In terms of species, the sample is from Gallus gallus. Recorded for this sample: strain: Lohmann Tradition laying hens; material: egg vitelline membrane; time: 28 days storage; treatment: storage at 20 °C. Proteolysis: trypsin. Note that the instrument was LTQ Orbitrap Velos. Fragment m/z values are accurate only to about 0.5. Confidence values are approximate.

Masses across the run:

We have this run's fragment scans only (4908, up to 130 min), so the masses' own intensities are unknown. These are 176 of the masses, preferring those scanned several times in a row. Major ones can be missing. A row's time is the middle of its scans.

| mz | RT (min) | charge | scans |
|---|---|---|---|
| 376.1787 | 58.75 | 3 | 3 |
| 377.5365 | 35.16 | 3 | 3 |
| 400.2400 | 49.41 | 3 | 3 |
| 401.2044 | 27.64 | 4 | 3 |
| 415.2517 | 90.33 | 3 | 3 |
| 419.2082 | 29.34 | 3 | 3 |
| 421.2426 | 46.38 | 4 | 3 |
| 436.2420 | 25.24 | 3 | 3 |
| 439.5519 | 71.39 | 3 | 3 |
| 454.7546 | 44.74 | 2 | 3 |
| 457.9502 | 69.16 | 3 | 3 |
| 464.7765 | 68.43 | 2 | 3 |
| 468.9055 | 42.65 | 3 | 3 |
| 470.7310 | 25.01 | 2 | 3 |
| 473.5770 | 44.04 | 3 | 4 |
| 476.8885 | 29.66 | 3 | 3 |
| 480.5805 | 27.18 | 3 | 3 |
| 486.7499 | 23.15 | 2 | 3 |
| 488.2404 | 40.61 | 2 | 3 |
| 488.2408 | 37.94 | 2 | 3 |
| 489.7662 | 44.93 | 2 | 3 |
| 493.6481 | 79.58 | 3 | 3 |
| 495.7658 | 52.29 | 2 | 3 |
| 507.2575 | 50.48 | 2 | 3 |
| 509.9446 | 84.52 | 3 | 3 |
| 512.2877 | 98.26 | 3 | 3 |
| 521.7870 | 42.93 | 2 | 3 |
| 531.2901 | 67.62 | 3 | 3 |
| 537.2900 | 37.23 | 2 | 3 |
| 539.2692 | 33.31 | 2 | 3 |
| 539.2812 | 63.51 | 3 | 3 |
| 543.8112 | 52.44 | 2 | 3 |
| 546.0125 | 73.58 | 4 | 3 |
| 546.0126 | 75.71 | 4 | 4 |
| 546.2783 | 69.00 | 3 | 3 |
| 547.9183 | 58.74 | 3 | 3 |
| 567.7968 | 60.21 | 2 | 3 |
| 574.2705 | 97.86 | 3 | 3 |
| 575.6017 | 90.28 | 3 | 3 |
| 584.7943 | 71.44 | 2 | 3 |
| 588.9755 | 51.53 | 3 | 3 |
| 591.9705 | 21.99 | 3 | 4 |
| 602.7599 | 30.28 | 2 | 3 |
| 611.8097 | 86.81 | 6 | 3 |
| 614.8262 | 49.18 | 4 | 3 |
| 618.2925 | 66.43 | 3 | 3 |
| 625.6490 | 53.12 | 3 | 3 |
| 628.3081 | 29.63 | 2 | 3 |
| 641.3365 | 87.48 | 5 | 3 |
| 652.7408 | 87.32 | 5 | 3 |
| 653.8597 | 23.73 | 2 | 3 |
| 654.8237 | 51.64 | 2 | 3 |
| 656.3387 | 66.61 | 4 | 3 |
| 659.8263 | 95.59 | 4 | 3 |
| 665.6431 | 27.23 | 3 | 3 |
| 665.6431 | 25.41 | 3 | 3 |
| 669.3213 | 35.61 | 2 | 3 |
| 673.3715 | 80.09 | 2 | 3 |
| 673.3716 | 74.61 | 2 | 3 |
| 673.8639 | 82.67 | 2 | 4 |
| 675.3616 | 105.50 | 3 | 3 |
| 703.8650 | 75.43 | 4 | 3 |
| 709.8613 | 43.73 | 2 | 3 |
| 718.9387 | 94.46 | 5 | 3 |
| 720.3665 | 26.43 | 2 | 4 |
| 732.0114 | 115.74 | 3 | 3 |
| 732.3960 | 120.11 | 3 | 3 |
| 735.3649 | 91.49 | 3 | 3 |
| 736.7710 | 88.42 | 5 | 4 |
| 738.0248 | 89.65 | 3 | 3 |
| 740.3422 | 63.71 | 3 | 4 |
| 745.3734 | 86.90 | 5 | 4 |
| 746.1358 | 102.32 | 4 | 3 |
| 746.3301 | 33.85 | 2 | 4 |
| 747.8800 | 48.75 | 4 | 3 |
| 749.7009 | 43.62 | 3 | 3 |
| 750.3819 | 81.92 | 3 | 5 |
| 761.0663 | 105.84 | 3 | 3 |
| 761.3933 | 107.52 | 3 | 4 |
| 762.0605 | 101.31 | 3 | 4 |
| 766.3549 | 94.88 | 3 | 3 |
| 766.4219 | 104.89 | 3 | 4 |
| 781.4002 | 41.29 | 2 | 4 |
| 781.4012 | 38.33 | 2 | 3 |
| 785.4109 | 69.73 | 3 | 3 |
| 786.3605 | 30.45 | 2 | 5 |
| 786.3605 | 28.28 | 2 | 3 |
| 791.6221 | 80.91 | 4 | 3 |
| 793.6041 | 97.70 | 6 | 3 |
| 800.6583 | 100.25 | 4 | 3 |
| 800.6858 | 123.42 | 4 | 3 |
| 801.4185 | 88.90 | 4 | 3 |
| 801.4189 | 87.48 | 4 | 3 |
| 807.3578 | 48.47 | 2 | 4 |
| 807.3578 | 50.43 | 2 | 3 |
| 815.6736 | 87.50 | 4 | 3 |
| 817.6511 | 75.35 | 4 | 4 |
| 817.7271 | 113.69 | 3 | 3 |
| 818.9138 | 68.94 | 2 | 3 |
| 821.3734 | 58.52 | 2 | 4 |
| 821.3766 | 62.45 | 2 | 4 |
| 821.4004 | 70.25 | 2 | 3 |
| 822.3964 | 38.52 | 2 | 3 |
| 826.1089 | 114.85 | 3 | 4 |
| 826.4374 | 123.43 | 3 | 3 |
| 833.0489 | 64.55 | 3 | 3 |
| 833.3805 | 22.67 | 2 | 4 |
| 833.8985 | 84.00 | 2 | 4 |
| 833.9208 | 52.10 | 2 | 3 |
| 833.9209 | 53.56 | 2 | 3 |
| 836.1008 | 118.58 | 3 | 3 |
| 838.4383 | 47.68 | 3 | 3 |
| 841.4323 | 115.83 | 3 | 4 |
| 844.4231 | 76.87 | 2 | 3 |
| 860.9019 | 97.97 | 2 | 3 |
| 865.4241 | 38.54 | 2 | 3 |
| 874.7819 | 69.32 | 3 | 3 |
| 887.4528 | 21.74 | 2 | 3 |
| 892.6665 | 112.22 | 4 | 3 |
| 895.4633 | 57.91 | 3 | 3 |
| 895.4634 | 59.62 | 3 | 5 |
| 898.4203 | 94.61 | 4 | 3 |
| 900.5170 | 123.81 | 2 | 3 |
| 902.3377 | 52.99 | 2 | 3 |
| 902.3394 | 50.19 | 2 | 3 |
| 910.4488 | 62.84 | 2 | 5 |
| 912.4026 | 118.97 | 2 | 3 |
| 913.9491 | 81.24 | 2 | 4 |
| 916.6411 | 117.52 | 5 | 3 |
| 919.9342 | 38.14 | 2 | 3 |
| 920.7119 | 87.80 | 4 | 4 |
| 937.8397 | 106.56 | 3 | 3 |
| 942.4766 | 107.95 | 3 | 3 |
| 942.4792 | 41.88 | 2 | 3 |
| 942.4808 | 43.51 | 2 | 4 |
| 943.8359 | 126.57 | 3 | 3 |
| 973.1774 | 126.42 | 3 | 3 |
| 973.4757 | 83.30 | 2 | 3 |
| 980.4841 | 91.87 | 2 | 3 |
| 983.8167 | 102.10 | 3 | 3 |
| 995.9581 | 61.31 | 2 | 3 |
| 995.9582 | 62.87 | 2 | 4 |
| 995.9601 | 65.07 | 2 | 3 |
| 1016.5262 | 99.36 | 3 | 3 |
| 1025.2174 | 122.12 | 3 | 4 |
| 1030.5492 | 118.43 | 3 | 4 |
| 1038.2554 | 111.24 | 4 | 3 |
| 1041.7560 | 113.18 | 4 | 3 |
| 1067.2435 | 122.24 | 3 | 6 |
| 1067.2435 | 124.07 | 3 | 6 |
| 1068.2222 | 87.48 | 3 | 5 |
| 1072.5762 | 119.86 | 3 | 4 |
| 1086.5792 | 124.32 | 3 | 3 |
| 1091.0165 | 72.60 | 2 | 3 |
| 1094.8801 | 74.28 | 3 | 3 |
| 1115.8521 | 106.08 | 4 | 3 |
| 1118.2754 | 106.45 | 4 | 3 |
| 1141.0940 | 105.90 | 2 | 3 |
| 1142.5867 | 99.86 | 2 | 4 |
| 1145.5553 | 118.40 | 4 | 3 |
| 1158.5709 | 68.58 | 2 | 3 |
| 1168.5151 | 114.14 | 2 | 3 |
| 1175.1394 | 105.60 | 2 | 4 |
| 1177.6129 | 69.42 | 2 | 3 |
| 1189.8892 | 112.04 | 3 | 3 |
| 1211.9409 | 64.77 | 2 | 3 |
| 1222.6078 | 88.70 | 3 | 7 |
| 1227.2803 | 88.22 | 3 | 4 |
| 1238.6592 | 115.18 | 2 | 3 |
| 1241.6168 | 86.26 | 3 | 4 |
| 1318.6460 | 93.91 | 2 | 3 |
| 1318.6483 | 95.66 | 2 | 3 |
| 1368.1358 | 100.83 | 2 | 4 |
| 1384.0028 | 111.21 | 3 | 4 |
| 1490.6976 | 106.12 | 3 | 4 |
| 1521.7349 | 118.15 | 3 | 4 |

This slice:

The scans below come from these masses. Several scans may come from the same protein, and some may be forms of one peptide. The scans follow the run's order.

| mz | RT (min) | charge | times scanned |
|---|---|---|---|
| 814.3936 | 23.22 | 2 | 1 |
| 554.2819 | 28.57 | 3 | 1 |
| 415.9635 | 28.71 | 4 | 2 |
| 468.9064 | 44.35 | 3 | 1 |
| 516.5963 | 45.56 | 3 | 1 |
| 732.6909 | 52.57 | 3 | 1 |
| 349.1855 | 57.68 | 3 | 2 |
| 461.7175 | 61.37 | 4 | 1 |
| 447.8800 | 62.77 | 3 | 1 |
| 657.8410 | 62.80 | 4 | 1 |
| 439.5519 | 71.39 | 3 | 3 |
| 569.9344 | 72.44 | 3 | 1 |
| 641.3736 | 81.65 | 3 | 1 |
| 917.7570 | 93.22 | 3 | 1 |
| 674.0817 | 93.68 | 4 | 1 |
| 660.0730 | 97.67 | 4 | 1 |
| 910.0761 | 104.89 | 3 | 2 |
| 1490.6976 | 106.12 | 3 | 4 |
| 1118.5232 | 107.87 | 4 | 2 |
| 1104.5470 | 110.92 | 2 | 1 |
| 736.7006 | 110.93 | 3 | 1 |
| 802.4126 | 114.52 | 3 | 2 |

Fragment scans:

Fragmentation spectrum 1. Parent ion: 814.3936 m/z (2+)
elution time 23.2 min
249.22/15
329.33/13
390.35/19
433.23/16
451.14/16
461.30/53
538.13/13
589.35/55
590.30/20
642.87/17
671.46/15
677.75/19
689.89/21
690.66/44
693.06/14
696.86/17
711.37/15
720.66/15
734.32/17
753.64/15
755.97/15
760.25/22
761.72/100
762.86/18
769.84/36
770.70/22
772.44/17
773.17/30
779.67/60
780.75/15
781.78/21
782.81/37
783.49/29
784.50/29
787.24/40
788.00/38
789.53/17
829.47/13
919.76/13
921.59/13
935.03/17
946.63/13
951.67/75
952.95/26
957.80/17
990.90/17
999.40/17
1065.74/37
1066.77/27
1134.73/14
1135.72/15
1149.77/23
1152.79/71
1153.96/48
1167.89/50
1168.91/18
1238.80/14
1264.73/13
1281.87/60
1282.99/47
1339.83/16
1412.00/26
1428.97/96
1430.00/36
Peak identities: y3 at 390.35; y4 at 461.30; y5 at 589.35; y6 at 690.66; y8 at 951.67; y9 at 1065.74; y10 at 1152.79; y11 at 1281.87; y12 at 1428.97; b6 at 677.75; b10 at 1167.89; b11 at 1238.80; b12 at 1339.83; y10-H2O at 1134.73; y10-NH3 at 1135.72; y11-NH3 at 1264.73; b3-H2O at 329.33; b8-NH3 at 921.59; b10-H2O at 1149.77; y5 iso1 at 590.30; y9 iso1 at 1066.77; y10 iso1 at 1153.96; b10 iso1 at 1168.91; y11 iso1 at 1282.99; y12 iso1 at 1430.00
Candidate: AKFESNFNTQATNR
Reliability: 99%
From: Lysozyme C (LYZ, P00698)

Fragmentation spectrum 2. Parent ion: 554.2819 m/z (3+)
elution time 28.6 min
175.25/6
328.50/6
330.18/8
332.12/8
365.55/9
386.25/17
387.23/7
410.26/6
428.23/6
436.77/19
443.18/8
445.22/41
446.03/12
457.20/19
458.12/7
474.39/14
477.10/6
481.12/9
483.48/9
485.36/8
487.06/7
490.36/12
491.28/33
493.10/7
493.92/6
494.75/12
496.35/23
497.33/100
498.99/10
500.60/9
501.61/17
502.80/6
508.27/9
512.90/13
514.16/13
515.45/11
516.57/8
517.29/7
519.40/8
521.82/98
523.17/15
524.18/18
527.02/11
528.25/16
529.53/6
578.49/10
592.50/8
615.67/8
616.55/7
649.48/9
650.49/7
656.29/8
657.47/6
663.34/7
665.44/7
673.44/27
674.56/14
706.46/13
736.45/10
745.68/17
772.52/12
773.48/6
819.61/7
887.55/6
Peak identities: y1 at 175.25; y3 at 474.39; y6 at 772.52; y7 at 887.55; b7^2 at 445.22; y8^2 or b8^2 at 494.75; y5 or b5 at 673.44; y6 iso1 at 773.48
Candidate: NRC(+57.02)K(+57.02)GTDVQAWIR
Reliability: 25%
Runners-up: (+57.02)-NRC(+57.02)KGTDVQAWIR, 25%; NRC(+57.02)KGTD(+57.02)VQAWIR, 25%; something else, 25%
Same sequence; the site is what is uncertain.
From: Lysozyme C (LYZ, P00698), if the peptide is right

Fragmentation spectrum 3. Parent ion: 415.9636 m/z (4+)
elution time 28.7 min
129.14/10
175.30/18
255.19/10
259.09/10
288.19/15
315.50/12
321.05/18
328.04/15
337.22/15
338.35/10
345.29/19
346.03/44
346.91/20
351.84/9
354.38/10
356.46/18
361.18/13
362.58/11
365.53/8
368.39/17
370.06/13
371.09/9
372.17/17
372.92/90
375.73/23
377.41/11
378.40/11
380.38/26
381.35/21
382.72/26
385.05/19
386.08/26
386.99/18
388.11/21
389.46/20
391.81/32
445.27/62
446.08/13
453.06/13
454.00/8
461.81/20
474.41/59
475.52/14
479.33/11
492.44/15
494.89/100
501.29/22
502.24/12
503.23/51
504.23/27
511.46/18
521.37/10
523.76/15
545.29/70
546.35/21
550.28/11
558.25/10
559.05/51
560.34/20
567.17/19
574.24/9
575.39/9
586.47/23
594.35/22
Peak identities: y2 at 288.19; y3 at 474.41; y4 at 545.29; b7^2 at 445.27; b9^2 at 559.05; b9^3 at 372.92; b10^2 at 594.35; y8^2 or b8^2 at 494.89; y3 iso1 at 475.52; y4 iso1 at 546.35
Candidate: (+57.02)-NRC(+57.02)KGTDVQAWIR
Reliability: 35%
Runners-up: NRC(+57.02)K(+57.02)GTDVQAWIR, 20%; NRC(+57.02)KGTD(+57.02)VQAWIR, 15%; something else, 30%
Same sequence; the site is what is uncertain.
From: Lysozyme C (LYZ, P00698), if the peptide is right

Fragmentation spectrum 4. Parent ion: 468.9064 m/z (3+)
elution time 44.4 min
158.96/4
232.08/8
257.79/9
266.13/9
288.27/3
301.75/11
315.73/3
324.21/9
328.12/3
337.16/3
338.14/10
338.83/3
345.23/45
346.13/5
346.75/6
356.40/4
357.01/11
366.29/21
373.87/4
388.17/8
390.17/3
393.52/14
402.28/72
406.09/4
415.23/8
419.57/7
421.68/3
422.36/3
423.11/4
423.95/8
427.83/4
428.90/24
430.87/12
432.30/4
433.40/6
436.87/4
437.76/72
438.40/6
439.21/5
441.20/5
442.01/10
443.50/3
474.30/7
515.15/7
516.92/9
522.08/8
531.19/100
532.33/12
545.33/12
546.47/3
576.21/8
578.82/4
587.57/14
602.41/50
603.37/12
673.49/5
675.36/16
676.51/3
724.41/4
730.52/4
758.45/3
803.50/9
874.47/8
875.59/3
Peak identities: none
Candidate: unidentified

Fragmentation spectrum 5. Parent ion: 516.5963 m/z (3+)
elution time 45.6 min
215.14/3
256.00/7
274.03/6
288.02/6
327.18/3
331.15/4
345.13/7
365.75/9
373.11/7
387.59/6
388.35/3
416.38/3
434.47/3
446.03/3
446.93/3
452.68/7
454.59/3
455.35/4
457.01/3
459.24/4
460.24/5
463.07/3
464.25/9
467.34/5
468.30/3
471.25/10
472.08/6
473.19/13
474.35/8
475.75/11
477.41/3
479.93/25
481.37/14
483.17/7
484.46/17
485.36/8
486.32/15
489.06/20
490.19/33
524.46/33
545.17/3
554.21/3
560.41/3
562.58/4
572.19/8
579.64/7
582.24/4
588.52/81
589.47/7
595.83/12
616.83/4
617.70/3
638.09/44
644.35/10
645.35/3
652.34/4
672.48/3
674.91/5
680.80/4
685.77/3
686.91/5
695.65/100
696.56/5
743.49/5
Peak identities: y7^2 at 489.06; y8^2 at 524.46; y9^2 at 588.52; y10^2 at 638.09; y11^2 at 695.65; y11^3 at 464.25; b3 at 274.03; b4 at 373.11; b6 at 572.19; y5-NH3 at 644.35; b12^3 or a5 at 473.19; y5-NH3 iso1 at 645.35
Candidate: GTDVQAW(+15.99)IRGC(+57.02)RL
Reliability: 75%
Runners-up: something else, 25%
From: Lysozyme C (LYZ, P00698), if the peptide is right

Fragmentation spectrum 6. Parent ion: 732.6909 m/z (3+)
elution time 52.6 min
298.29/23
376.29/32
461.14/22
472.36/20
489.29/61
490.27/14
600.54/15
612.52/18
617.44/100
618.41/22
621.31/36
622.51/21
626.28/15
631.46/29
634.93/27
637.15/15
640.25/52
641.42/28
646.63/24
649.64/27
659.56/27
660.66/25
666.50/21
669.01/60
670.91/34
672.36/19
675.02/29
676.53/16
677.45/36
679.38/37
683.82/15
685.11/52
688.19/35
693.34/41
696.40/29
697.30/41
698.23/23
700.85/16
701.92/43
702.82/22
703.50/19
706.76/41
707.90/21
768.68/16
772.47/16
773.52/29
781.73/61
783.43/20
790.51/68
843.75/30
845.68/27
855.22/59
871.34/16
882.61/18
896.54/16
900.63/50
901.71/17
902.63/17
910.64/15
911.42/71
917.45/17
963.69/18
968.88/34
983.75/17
Peak identities: y3 at 376.29; y4 at 489.29; y5 at 617.44; y7 at 843.75; y8 at 900.63; b7 at 773.52; b9 at 917.45; b13^2 at 677.45; b15^2 at 790.51; b17^2 at 911.42; y4-NH3 at 472.36; y8-H2O at 882.61; y4 iso1 at 490.27; y5 iso1 at 618.41; y8 iso1 at 901.71
Candidate: ATNRNTDGSTDYGILQINSR
Reliability: 85%
Runners-up: something else, 15%
From: Lysozyme C (LYZ, P00698)

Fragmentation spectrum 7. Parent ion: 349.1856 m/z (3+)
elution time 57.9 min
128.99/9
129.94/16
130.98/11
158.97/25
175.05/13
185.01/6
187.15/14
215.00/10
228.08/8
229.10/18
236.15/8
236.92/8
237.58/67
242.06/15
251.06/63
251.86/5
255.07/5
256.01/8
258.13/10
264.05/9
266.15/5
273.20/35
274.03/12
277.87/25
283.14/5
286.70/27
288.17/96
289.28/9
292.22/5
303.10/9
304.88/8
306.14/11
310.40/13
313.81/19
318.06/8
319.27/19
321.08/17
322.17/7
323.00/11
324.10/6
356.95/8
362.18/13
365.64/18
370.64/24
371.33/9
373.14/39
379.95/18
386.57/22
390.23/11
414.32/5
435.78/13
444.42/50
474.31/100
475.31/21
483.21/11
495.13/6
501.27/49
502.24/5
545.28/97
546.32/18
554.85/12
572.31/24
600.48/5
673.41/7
Peak identities: y1 at 175.05; y2 at 288.17; y3 at 474.31; y3^2 at 237.58; y4 at 545.28; y4^2 at 273.20; y5 at 673.41; y7^2 at 444.42; b4 at 373.14; b4^2 at 187.15; b5 at 501.27; b5^2 at 251.06; b6 at 572.31; b6^2 at 286.70; b7^2 at 379.95; b3-H2O at 256.01; y3 iso1 at 475.31; b5 iso1 at 502.24; y4 iso1 at 546.32
Candidate: GTDVQAWIR
Reliability: 99%
From: Lysozyme C (LYZ, P00698)

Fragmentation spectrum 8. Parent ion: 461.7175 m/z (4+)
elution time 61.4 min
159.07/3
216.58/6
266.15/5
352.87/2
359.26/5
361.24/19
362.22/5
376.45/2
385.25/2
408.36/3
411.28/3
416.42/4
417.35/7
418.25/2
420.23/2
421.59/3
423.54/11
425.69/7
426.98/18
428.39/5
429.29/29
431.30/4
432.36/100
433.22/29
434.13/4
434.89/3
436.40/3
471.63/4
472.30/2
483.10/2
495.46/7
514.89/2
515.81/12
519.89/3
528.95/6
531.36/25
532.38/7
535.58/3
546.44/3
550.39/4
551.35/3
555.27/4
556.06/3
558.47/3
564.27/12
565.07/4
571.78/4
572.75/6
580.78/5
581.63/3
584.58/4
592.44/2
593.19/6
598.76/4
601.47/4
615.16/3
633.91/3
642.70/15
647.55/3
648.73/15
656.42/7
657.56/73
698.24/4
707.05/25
Peak identities: y2 at 361.24; y3 at 432.36; y4 at 531.36; b4 at 428.39; b11^2 at 564.27; b12^2 at 657.56; b13^2 at 707.05; b12-H2O^2 or b12-NH3^2 at 648.73; Imm-W at 159.07; y2 iso1 at 362.22; y3 iso1 at 433.22; y4 iso1 at 532.38
Candidate: KIVSDGNGM(+15.99)NAWVAWR plus an aluminium ion in place of three protons (+23.958 Da), site not determined
Reliability: 40%
Runners-up: something else, 60%
From: Lysozyme C (LYZ, P00698), if the peptide is right

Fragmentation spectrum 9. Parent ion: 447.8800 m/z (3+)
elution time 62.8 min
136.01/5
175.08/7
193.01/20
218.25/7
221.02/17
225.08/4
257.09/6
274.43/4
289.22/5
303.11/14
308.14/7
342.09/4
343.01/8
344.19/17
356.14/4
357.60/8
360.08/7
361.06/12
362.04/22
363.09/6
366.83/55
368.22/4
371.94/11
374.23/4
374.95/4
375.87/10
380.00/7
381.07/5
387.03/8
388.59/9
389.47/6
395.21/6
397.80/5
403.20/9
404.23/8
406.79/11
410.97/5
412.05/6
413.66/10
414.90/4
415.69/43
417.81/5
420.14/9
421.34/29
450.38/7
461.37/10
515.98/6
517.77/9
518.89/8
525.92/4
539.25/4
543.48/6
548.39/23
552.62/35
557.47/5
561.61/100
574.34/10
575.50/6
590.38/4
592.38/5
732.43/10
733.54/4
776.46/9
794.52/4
Peak identities: y2 at 218.25; y3 at 289.22; y5 at 548.39; y6^2 at 375.87; y8^2 at 461.37; y9^2 at 517.77; y10^2 at 561.61; b2 at 221.02; b3 at 308.14; b4 at 421.34; b6 at 592.38; b7 at 794.52; y10-H2O^2 at 552.62; b4-H2O at 403.20; b6-H2O at 574.34; b7-H2O at 776.46; Imm-Y at 136.01
Candidate: GYSLGNW(+15.99)VC(+57.02)AAK
Reliability: 90%
From: Lysozyme C (LYZ, P00698)

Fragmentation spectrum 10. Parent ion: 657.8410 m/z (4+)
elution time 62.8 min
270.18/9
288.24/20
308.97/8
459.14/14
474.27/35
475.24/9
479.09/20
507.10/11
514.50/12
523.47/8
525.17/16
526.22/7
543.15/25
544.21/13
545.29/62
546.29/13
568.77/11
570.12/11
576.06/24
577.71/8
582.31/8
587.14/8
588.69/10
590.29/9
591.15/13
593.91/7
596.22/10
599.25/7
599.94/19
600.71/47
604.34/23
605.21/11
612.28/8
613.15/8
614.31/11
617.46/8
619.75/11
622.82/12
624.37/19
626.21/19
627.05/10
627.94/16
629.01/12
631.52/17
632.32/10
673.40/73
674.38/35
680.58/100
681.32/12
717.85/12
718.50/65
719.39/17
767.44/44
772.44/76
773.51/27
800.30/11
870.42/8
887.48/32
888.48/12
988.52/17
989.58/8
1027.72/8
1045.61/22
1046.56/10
Peak identities: none
Candidate: unidentified

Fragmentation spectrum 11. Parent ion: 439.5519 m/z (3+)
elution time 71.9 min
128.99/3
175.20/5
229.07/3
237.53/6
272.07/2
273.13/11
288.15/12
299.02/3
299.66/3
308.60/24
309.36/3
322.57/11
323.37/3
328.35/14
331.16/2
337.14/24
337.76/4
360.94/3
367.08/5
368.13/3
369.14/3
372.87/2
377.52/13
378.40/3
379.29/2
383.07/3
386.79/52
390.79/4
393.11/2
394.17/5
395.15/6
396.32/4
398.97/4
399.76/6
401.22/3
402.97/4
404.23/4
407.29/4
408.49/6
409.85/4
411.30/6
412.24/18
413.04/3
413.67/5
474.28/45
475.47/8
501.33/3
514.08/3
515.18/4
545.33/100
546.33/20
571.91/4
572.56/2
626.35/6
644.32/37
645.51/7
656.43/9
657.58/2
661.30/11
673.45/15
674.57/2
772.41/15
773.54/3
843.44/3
Compared with scan 7, this peptide measures about 271.10 Da heavier. The peaks in common include scan 7's y1, y2, y3, y4 and y5. Shifted by that mass, divided by the ion's charge: scan 7's b4 to 644.32 (b6 here), b4^2 to 322.57 (b6^2 here), b6 to 843.44 (b8 here).
Peak identities: y1 at 175.20; y2 at 288.15; y3 at 474.28; y4 at 545.33; y5 at 673.45; y5^2 at 337.14; b2 at 272.07; b5^2 at 273.13; b6 at 644.32; b6^2 at 322.57; b8 at 843.44; b10^2 at 571.91; y5-NH3 at 656.43; b4-H2O at 412.24; y6^2 or b7^2 at 386.79; y6 or b7 at 772.41; y3 iso1 at 475.47; y4 iso1 at 546.33; b6 iso1 at 645.51; y5-NH3 iso1 at 657.58; y5 iso1 at 674.57
Candidate: C(+39.99)KGTDVQAWIR
Reliability: 70%
Runners-up: something else, 30%
From: Lysozyme C (LYZ, P00698), if the peptide is right

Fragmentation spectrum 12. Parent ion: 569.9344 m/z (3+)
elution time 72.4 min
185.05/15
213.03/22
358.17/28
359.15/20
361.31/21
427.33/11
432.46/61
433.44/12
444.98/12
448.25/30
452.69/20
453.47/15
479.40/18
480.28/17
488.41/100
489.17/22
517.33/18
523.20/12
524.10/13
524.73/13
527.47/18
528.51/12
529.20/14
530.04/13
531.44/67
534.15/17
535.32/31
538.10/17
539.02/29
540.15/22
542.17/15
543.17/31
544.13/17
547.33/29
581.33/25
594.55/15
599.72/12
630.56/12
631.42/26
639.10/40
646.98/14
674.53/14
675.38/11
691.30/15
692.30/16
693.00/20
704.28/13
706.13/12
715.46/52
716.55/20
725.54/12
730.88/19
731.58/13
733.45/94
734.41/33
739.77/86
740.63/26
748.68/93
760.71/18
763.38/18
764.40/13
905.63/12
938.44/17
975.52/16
Peak identities: y2 at 361.31; y3 at 432.46; y4 at 531.44; y5 at 733.45; y13^2 at 748.68; b10 at 975.52; b10^2 at 488.41; b12^2 at 639.10; b13^2 at 674.53; y5-H2O at 715.46; y3 iso1 at 433.44; y5-H2O iso1 at 716.55; y5 iso1 at 734.41
Candidate: IVSDGNGM(+15.99)NAW(+15.99)VAWR
Reliability: 25%
Runners-up: IVSDGNGM(+15.99)NAWVAW(+15.99)R, 5%; something else, 70%
Same sequence; the site is what is uncertain.
From: Lysozyme C (LYZ, P00698), if the peptide is right

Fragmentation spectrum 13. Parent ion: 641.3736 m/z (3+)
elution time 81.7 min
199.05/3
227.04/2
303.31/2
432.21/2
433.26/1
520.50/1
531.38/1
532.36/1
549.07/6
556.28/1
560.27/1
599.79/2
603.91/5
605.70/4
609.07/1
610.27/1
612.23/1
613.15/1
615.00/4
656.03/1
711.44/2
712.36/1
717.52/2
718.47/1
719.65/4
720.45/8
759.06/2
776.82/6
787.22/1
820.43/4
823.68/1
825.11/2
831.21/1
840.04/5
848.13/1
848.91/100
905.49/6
Peak identities: y10^2 at 549.07; y11^2 at 605.70; y13^2 at 719.65; y14^2 at 776.82; y15^2 at 820.43; y16^2 at 848.91; y17^2 at 905.49; y17^3 at 603.91; a2 at 199.05
Candidate: IIGSIQTLGPSNLPLDKR
Reliability: 99%
From: Angiotensin-converting enzyme (ACE, Q10751)

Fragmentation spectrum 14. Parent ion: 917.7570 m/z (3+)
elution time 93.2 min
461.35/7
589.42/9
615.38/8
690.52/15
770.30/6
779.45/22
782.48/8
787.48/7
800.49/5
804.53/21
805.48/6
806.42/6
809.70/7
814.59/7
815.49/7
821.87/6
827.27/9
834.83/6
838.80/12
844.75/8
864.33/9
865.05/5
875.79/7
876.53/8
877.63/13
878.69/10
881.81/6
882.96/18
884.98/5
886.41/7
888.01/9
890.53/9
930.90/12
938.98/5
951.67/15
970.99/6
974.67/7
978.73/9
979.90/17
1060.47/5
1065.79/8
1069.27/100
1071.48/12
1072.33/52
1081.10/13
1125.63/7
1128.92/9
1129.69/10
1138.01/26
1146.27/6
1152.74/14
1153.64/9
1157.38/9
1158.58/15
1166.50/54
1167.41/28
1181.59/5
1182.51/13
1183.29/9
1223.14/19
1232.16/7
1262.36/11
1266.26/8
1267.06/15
Compared with scan 1, the neutral mass is about 1123.48 Da heavier. The peaks in common include that scan's y4, y5, y6, y8, y9 and y10.
Peak identities: y4 at 461.35; y5 at 589.42; y6 at 690.52; y7 at 804.53; y8 at 951.67; y9 at 1065.79; y10 at 1152.74; y14^2 at 814.59; y17^2 at 979.90; y19^2 at 1138.01; y20^2 at 1166.50; y22^2 at 1266.26; b14^2 at 800.49; b17^2 at 974.67; b20^2 at 1146.27; b21^2 at 1181.59; b22^2 at 1232.16; y7-NH3 at 787.48; b8-NH3 at 876.53; y7 iso1 at 805.48; y10 iso1 at 1153.64
Candidate: GYSLGNW(+15.99)VC(+57.02)AAKFESNFNTQATNR
Reliability: 50%
Runners-up: something else, 50%
From: Lysozyme C (LYZ, P00698), if the peptide is right

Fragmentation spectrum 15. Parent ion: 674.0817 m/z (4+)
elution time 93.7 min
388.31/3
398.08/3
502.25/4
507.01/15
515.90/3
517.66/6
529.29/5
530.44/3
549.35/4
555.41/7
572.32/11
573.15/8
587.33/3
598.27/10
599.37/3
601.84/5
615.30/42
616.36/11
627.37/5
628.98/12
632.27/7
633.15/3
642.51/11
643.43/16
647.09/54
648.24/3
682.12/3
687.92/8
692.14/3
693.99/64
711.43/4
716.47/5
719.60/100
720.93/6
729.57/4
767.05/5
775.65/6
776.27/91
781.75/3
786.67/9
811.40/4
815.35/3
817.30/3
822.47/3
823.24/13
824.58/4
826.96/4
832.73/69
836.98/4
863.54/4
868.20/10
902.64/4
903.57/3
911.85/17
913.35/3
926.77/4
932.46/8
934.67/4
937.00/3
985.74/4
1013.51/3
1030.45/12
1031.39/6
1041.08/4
Peak identities: y7 at 863.54; y13^2 at 719.60; y15^2 at 832.73; y16^2 at 868.20; y17^2 at 911.85; y19^3 at 693.99; b3 at 388.31; b4 at 502.25; b5 at 615.30; b9 at 1030.45; b10^2 at 572.32; b11^2 at 628.98; b5-NH3 at 598.27; y6 or y14^2 at 776.27; b5-NH3 iso1 at 599.37; b5 iso1 at 616.36; b9 iso1 at 1031.39
Candidate: NLC(+57.02)NIPC(+57.02)SALLSSDITASVNC(+57.02)AK(+57.02)K
Reliability: 60%
Runners-up: NLC(+57.02)NIPC(+57.02)SALLSSDITASVNC(+57.02)AKK(+57.02), 5%; something else, 35%
Same sequence; the site is what is uncertain.
From: Lysozyme C (LYZ, P00698), if the peptide is right

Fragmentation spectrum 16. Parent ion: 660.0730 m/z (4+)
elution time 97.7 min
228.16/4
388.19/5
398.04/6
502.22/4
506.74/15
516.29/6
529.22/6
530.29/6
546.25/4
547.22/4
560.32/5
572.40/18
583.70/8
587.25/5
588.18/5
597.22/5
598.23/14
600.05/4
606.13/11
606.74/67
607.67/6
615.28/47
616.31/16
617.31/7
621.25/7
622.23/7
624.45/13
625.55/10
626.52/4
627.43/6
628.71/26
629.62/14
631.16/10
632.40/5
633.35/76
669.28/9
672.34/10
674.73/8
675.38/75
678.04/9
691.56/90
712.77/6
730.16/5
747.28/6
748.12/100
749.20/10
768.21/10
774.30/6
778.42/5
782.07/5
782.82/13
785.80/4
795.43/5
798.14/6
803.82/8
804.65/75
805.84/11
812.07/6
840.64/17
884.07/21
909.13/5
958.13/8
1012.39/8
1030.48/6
Peak identities: y5 at 621.25; y13^2 at 691.56; y14^2 at 748.12; y15^2 at 804.65; y19^3 at 675.38; b2 at 228.16; b3 at 388.19; b4 at 502.22; b5 at 615.28; b9 at 1030.48; b10^2 at 572.40; b12^2 at 672.34; b5-H2O at 597.22; b5-NH3 at 598.23; b9-H2O or y19^2 at 1012.39; b5 iso1 at 616.31
Candidate: NLC(+57.02)NIPC(+57.02)SALLSSDITASVN(+0.98)C(+57.02)AKK
Reliability: 90%
From: Lysozyme C (LYZ, P00698)

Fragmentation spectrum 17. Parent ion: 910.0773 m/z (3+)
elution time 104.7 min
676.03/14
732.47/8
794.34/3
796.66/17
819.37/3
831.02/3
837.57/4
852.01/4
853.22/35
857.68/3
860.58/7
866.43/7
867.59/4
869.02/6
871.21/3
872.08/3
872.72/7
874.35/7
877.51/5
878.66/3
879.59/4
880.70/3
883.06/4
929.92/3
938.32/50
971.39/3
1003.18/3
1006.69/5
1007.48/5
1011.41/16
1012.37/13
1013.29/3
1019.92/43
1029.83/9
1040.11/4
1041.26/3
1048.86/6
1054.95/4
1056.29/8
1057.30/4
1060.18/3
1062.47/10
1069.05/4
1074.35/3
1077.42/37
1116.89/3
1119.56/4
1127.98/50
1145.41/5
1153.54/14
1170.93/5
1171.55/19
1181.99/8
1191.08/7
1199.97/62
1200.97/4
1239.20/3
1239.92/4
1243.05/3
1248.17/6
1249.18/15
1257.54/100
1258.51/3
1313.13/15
Peak identities: y10^2 at 676.03; y11^2 at 732.47; y12^2 at 796.66; y13^2 at 853.22; y15^2 at 938.32; y16^2 at 1019.92; y17^2 at 1077.42; y18^2 at 1127.98; y20^2 at 1199.97; y21^2 at 1257.54; b21^2 at 1249.18
Candidate: NTDGSTDYGILQINSRWWC(+57.02)NDGR
Reliability: 99%
From: Lysozyme C (LYZ, P00698)

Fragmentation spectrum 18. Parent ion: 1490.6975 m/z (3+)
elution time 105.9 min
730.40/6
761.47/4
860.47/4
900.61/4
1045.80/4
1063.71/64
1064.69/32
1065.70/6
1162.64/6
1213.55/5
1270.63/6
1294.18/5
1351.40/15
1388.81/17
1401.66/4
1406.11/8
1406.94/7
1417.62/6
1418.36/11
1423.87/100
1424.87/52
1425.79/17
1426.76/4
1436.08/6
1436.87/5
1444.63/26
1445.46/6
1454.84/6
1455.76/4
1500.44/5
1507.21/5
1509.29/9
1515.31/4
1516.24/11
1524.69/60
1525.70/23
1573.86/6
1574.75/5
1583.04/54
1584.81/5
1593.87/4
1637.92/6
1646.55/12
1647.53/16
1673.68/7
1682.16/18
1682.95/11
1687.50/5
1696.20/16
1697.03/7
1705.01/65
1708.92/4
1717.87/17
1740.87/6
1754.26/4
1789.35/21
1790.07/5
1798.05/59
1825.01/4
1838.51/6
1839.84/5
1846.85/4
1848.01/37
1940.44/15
Peak identities: y6 at 730.40; y8 at 900.61; y9 at 1063.71; y13 at 1423.87; y26^2 at 1444.63; y30^2 at 1682.16; y33^2 at 1846.85; y37^3 at 1388.81; b13 at 1454.84; b8-NH3 at 860.47; b27-H2O^2 at 1515.31; y29^2 or b30^2 at 1646.55; y9 iso1 at 1064.69; y13 iso1 at 1424.87; b13 iso1 at 1455.76
Candidate: GYSLGNWVC(+57.02)AAKFESNFNTQATNRNTDGSTDYGILQINSR
Reliability: 90%
From: Lysozyme C (LYZ, P00698)

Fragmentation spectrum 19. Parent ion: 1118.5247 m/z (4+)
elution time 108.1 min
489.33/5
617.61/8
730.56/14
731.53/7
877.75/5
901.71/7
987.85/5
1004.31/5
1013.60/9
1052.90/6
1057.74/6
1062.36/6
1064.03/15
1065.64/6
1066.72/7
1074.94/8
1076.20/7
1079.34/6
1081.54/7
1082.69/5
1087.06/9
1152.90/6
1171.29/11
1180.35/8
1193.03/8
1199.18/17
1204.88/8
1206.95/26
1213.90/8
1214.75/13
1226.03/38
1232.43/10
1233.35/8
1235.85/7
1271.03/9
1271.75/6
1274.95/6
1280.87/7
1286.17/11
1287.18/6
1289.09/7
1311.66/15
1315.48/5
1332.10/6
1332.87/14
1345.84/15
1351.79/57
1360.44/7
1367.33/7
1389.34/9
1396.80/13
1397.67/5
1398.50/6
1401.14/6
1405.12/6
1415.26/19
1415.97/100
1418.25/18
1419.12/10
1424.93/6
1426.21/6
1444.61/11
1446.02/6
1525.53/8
Peak identities: y4 at 489.33; y6 at 730.56; y26^2 at 1444.61; b25^2 at 1415.97; y33-H2O^3 or y33-NH3^3 at 1226.03; y6 iso1 at 731.53
Candidate: GYSLGNWVC(+57.02)AAKFESNFNTQATNRNTDGSTDYGILQINSR picked at isotope +1
Reliability: 30%
Runners-up: GYSLGNWVC(+57.02)AAKFESNFNTQATNRN(+0.98)TDGSTDYGILQINSR, 5%; something else, 65%
From: Lysozyme C (LYZ, P00698), if the peptide is right

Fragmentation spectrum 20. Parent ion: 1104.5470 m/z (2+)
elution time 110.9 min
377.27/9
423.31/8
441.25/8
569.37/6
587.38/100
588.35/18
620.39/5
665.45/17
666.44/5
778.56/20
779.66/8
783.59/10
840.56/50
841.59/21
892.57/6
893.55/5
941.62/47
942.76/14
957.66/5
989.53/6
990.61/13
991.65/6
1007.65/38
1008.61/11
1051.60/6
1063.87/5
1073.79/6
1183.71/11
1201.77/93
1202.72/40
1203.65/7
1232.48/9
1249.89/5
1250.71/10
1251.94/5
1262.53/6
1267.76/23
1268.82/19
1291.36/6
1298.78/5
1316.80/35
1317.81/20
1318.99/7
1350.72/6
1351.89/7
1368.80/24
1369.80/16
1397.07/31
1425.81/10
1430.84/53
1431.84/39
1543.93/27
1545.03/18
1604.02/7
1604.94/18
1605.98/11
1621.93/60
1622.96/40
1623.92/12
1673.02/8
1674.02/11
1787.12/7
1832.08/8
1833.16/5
Peak identities: y3 at 377.27; y5 at 587.38; y7 at 783.59; y8 at 840.56; y9 at 941.62; y11 at 1201.77; y12 at 1316.80; y13 at 1430.84; y14 at 1543.93; y15 at 1673.02; y17^2 at 957.66; b3 at 423.31; b5 at 665.45; b6 at 778.56; b7 at 892.57; b8 at 1007.65; b10 at 1267.76; b11 at 1368.80; b12 at 1425.81; b14 at 1621.93; b16 at 1832.08; y5-H2O at 569.37; y11-H2O at 1183.71; y12-H2O at 1298.78; b8-H2O at 989.53; b8-NH3 at 990.61; b10-NH3 at 1250.71; b11-H2O at 1350.72; b11-NH3 at 1351.89; b14-H2O at 1604.02; b14-NH3 at 1604.94; y5 iso1 at 588.35; b5 iso1 at 666.44; b6 iso1 at 779.66; y8 iso1 at 841.59; y9 iso1 at 942.76; b8-NH3 iso1 at 991.65; b8 iso1 at 1008.61; y11 iso1 at 1202.72; b10 iso1 at 1268.82; y12 iso1 at 1317.81; b11 iso1 at 1369.80; y13 iso1 at 1431.84; y14 iso1 at 1545.03; b14-NH3 iso1 at 1605.98; b14 iso1 at 1622.96; b16 iso1 at 1833.16
Candidate: FFQLEINDPYTGPVPLDDK
Reliability: 99%
From: Long intergenic non-protein coding RNA 954 (LINC00954, A0A8V0XAA5)

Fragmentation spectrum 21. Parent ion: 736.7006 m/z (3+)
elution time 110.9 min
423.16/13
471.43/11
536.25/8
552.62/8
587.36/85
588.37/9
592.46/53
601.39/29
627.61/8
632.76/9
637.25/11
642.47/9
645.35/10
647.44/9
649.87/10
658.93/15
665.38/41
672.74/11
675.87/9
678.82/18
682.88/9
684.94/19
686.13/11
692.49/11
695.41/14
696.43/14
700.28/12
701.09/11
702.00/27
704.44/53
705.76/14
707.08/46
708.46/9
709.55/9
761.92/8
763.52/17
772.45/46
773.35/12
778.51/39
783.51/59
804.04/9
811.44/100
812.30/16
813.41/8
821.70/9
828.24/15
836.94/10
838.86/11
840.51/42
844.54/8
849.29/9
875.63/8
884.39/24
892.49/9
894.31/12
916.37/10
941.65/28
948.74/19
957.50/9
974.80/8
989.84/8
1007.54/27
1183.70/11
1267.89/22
Same neutral mass as scan 20, in a different charge state and at about the same time. Shared peaks include scan 20's b6, b7, b8, y5, y7, y8, y9 and y17^2.
Peak identities: y5 at 587.36; y7 at 783.51; y8 at 840.51; y9 at 941.65; y9^2 at 471.43; y11^2 at 601.39; y12^2 at 658.93; y14^2 at 772.45; y15^2 at 836.94; y17^2 at 957.50; b4 at 536.25; b5 at 665.38; b6 at 778.51; b7 at 892.49; b8 at 1007.54; b11^2 at 684.94; b13^2 at 761.92; b14^2 at 811.44; y11-H2O^2 at 592.46; y13-H2O^2 at 707.08; b12-H2O^2 at 704.44; y5 iso1 at 588.37
Candidate: FFQLEINDPYTGPVPLDDK
Reliability: 99%
From: Long intergenic non-protein coding RNA 954 (LINC00954, A0A8V0XAA5)

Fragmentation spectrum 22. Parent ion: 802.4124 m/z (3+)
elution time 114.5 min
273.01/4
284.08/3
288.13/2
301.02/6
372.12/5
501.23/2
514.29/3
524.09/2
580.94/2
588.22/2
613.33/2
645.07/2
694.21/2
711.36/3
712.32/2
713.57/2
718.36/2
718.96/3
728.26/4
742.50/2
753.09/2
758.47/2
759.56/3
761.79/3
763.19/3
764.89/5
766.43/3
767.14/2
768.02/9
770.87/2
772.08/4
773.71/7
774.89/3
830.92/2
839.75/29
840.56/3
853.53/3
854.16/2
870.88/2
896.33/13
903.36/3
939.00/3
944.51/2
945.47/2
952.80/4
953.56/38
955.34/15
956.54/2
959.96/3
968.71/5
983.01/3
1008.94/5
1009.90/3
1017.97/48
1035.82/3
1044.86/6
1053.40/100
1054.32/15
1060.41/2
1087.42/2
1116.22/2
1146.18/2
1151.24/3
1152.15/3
Peak identities: y2 at 288.13; y4 at 514.29; y8 at 945.47; y11^2 at 645.07; y12^2 at 718.36; y14^2 at 839.75; y15^2 at 896.33; y17^2 at 1017.97; y18^2 at 1053.40; y19^2 at 1146.18; b2 at 301.02; b3 at 372.12; b6 at 728.26; b2-NH3 at 284.08; a2 at 273.01
Candidate: NWAENLNQFIETGFKVPEIR
Reliability: 99%
From: Apolipoprotein B (APOB, A0A8V0XV56)

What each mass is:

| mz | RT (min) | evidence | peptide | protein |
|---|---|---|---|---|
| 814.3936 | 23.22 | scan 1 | AKFESNFNTQATNR | LYZ |
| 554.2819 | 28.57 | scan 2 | NRC(+57.02)K(+57.02)GTDVQAWIR (only a guess) | LYZ, if the peptide is right |
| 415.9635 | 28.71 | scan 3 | (+57.02)-NRC(+57.02)KGTDVQAWIR (only a guess) | LYZ, if the peptide is right |
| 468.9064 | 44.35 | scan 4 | unknown | - |
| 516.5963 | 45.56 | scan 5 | GTDVQAW(+15.99)IRGC(+57.02)RL (uncertain) | LYZ, if the peptide is right |
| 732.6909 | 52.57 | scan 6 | ATNRNTDGSTDYGILQINSR | LYZ |
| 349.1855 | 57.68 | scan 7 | GTDVQAWIR | LYZ |
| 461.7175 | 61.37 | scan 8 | KIVSDGNGM(+15.99)NAWVAWR plus an aluminium ion in place of three protons (+23.958 Da), site not determined (only a guess) | LYZ, if the peptide is right |
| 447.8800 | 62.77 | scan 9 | GYSLGNW(+15.99)VC(+57.02)AAK | LYZ |
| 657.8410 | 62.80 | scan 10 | unknown | - |
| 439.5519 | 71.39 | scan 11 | C(+39.99)KGTDVQAWIR (uncertain) | LYZ, if the peptide is right |
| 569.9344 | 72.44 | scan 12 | IVSDGNGM(+15.99)NAW(+15.99)VAWR (only a guess) | LYZ, if the peptide is right |
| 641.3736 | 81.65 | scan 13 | IIGSIQTLGPSNLPLDKR | ACE |
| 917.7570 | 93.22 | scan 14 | GYSLGNW(+15.99)VC(+57.02)AAKFESNFNTQATNR (uncertain) | LYZ, if the peptide is right |
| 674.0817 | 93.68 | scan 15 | NLC(+57.02)NIPC(+57.02)SALLSSDITASVNC(+57.02)AK(+57.02)K (uncertain) | LYZ, if the peptide is right |
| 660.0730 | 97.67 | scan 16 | NLC(+57.02)NIPC(+57.02)SALLSSDITASVN(+0.98)C(+57.02)AKK | LYZ |
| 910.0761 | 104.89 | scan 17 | NTDGSTDYGILQINSRWWC(+57.02)NDGR | LYZ |
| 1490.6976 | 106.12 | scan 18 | GYSLGNWVC(+57.02)AAKFESNFNTQATNRNTDGSTDYGILQINSR | LYZ |
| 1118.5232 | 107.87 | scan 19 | GYSLGNWVC(+57.02)AAKFESNFNTQATNRNTDGSTDYGILQINSR picked at isotope +1 (only a guess) | LYZ, if the peptide is right |
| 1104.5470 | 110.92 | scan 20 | FFQLEINDPYTGPVPLDDK | Long intergenic non-protein coding RNA 954 (A0A8V0XAA5) |
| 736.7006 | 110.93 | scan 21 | FFQLEINDPYTGPVPLDDK | Long intergenic non-protein coding RNA 954 (A0A8V0XAA5) |
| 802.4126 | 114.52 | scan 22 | NWAENLNQFIETGFKVPEIR | APOB |

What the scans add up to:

- Scans 1, 6, 7, 9, 16, 17 and 18: 7 peptides of Lysozyme C (LYZ, P00698). These scans cover residues 40-86, 92-115 and 135-143 of its 147 residues. Scans 2, 3, 5, 8, 11, 12, 14, 15 and 19 may belong here too.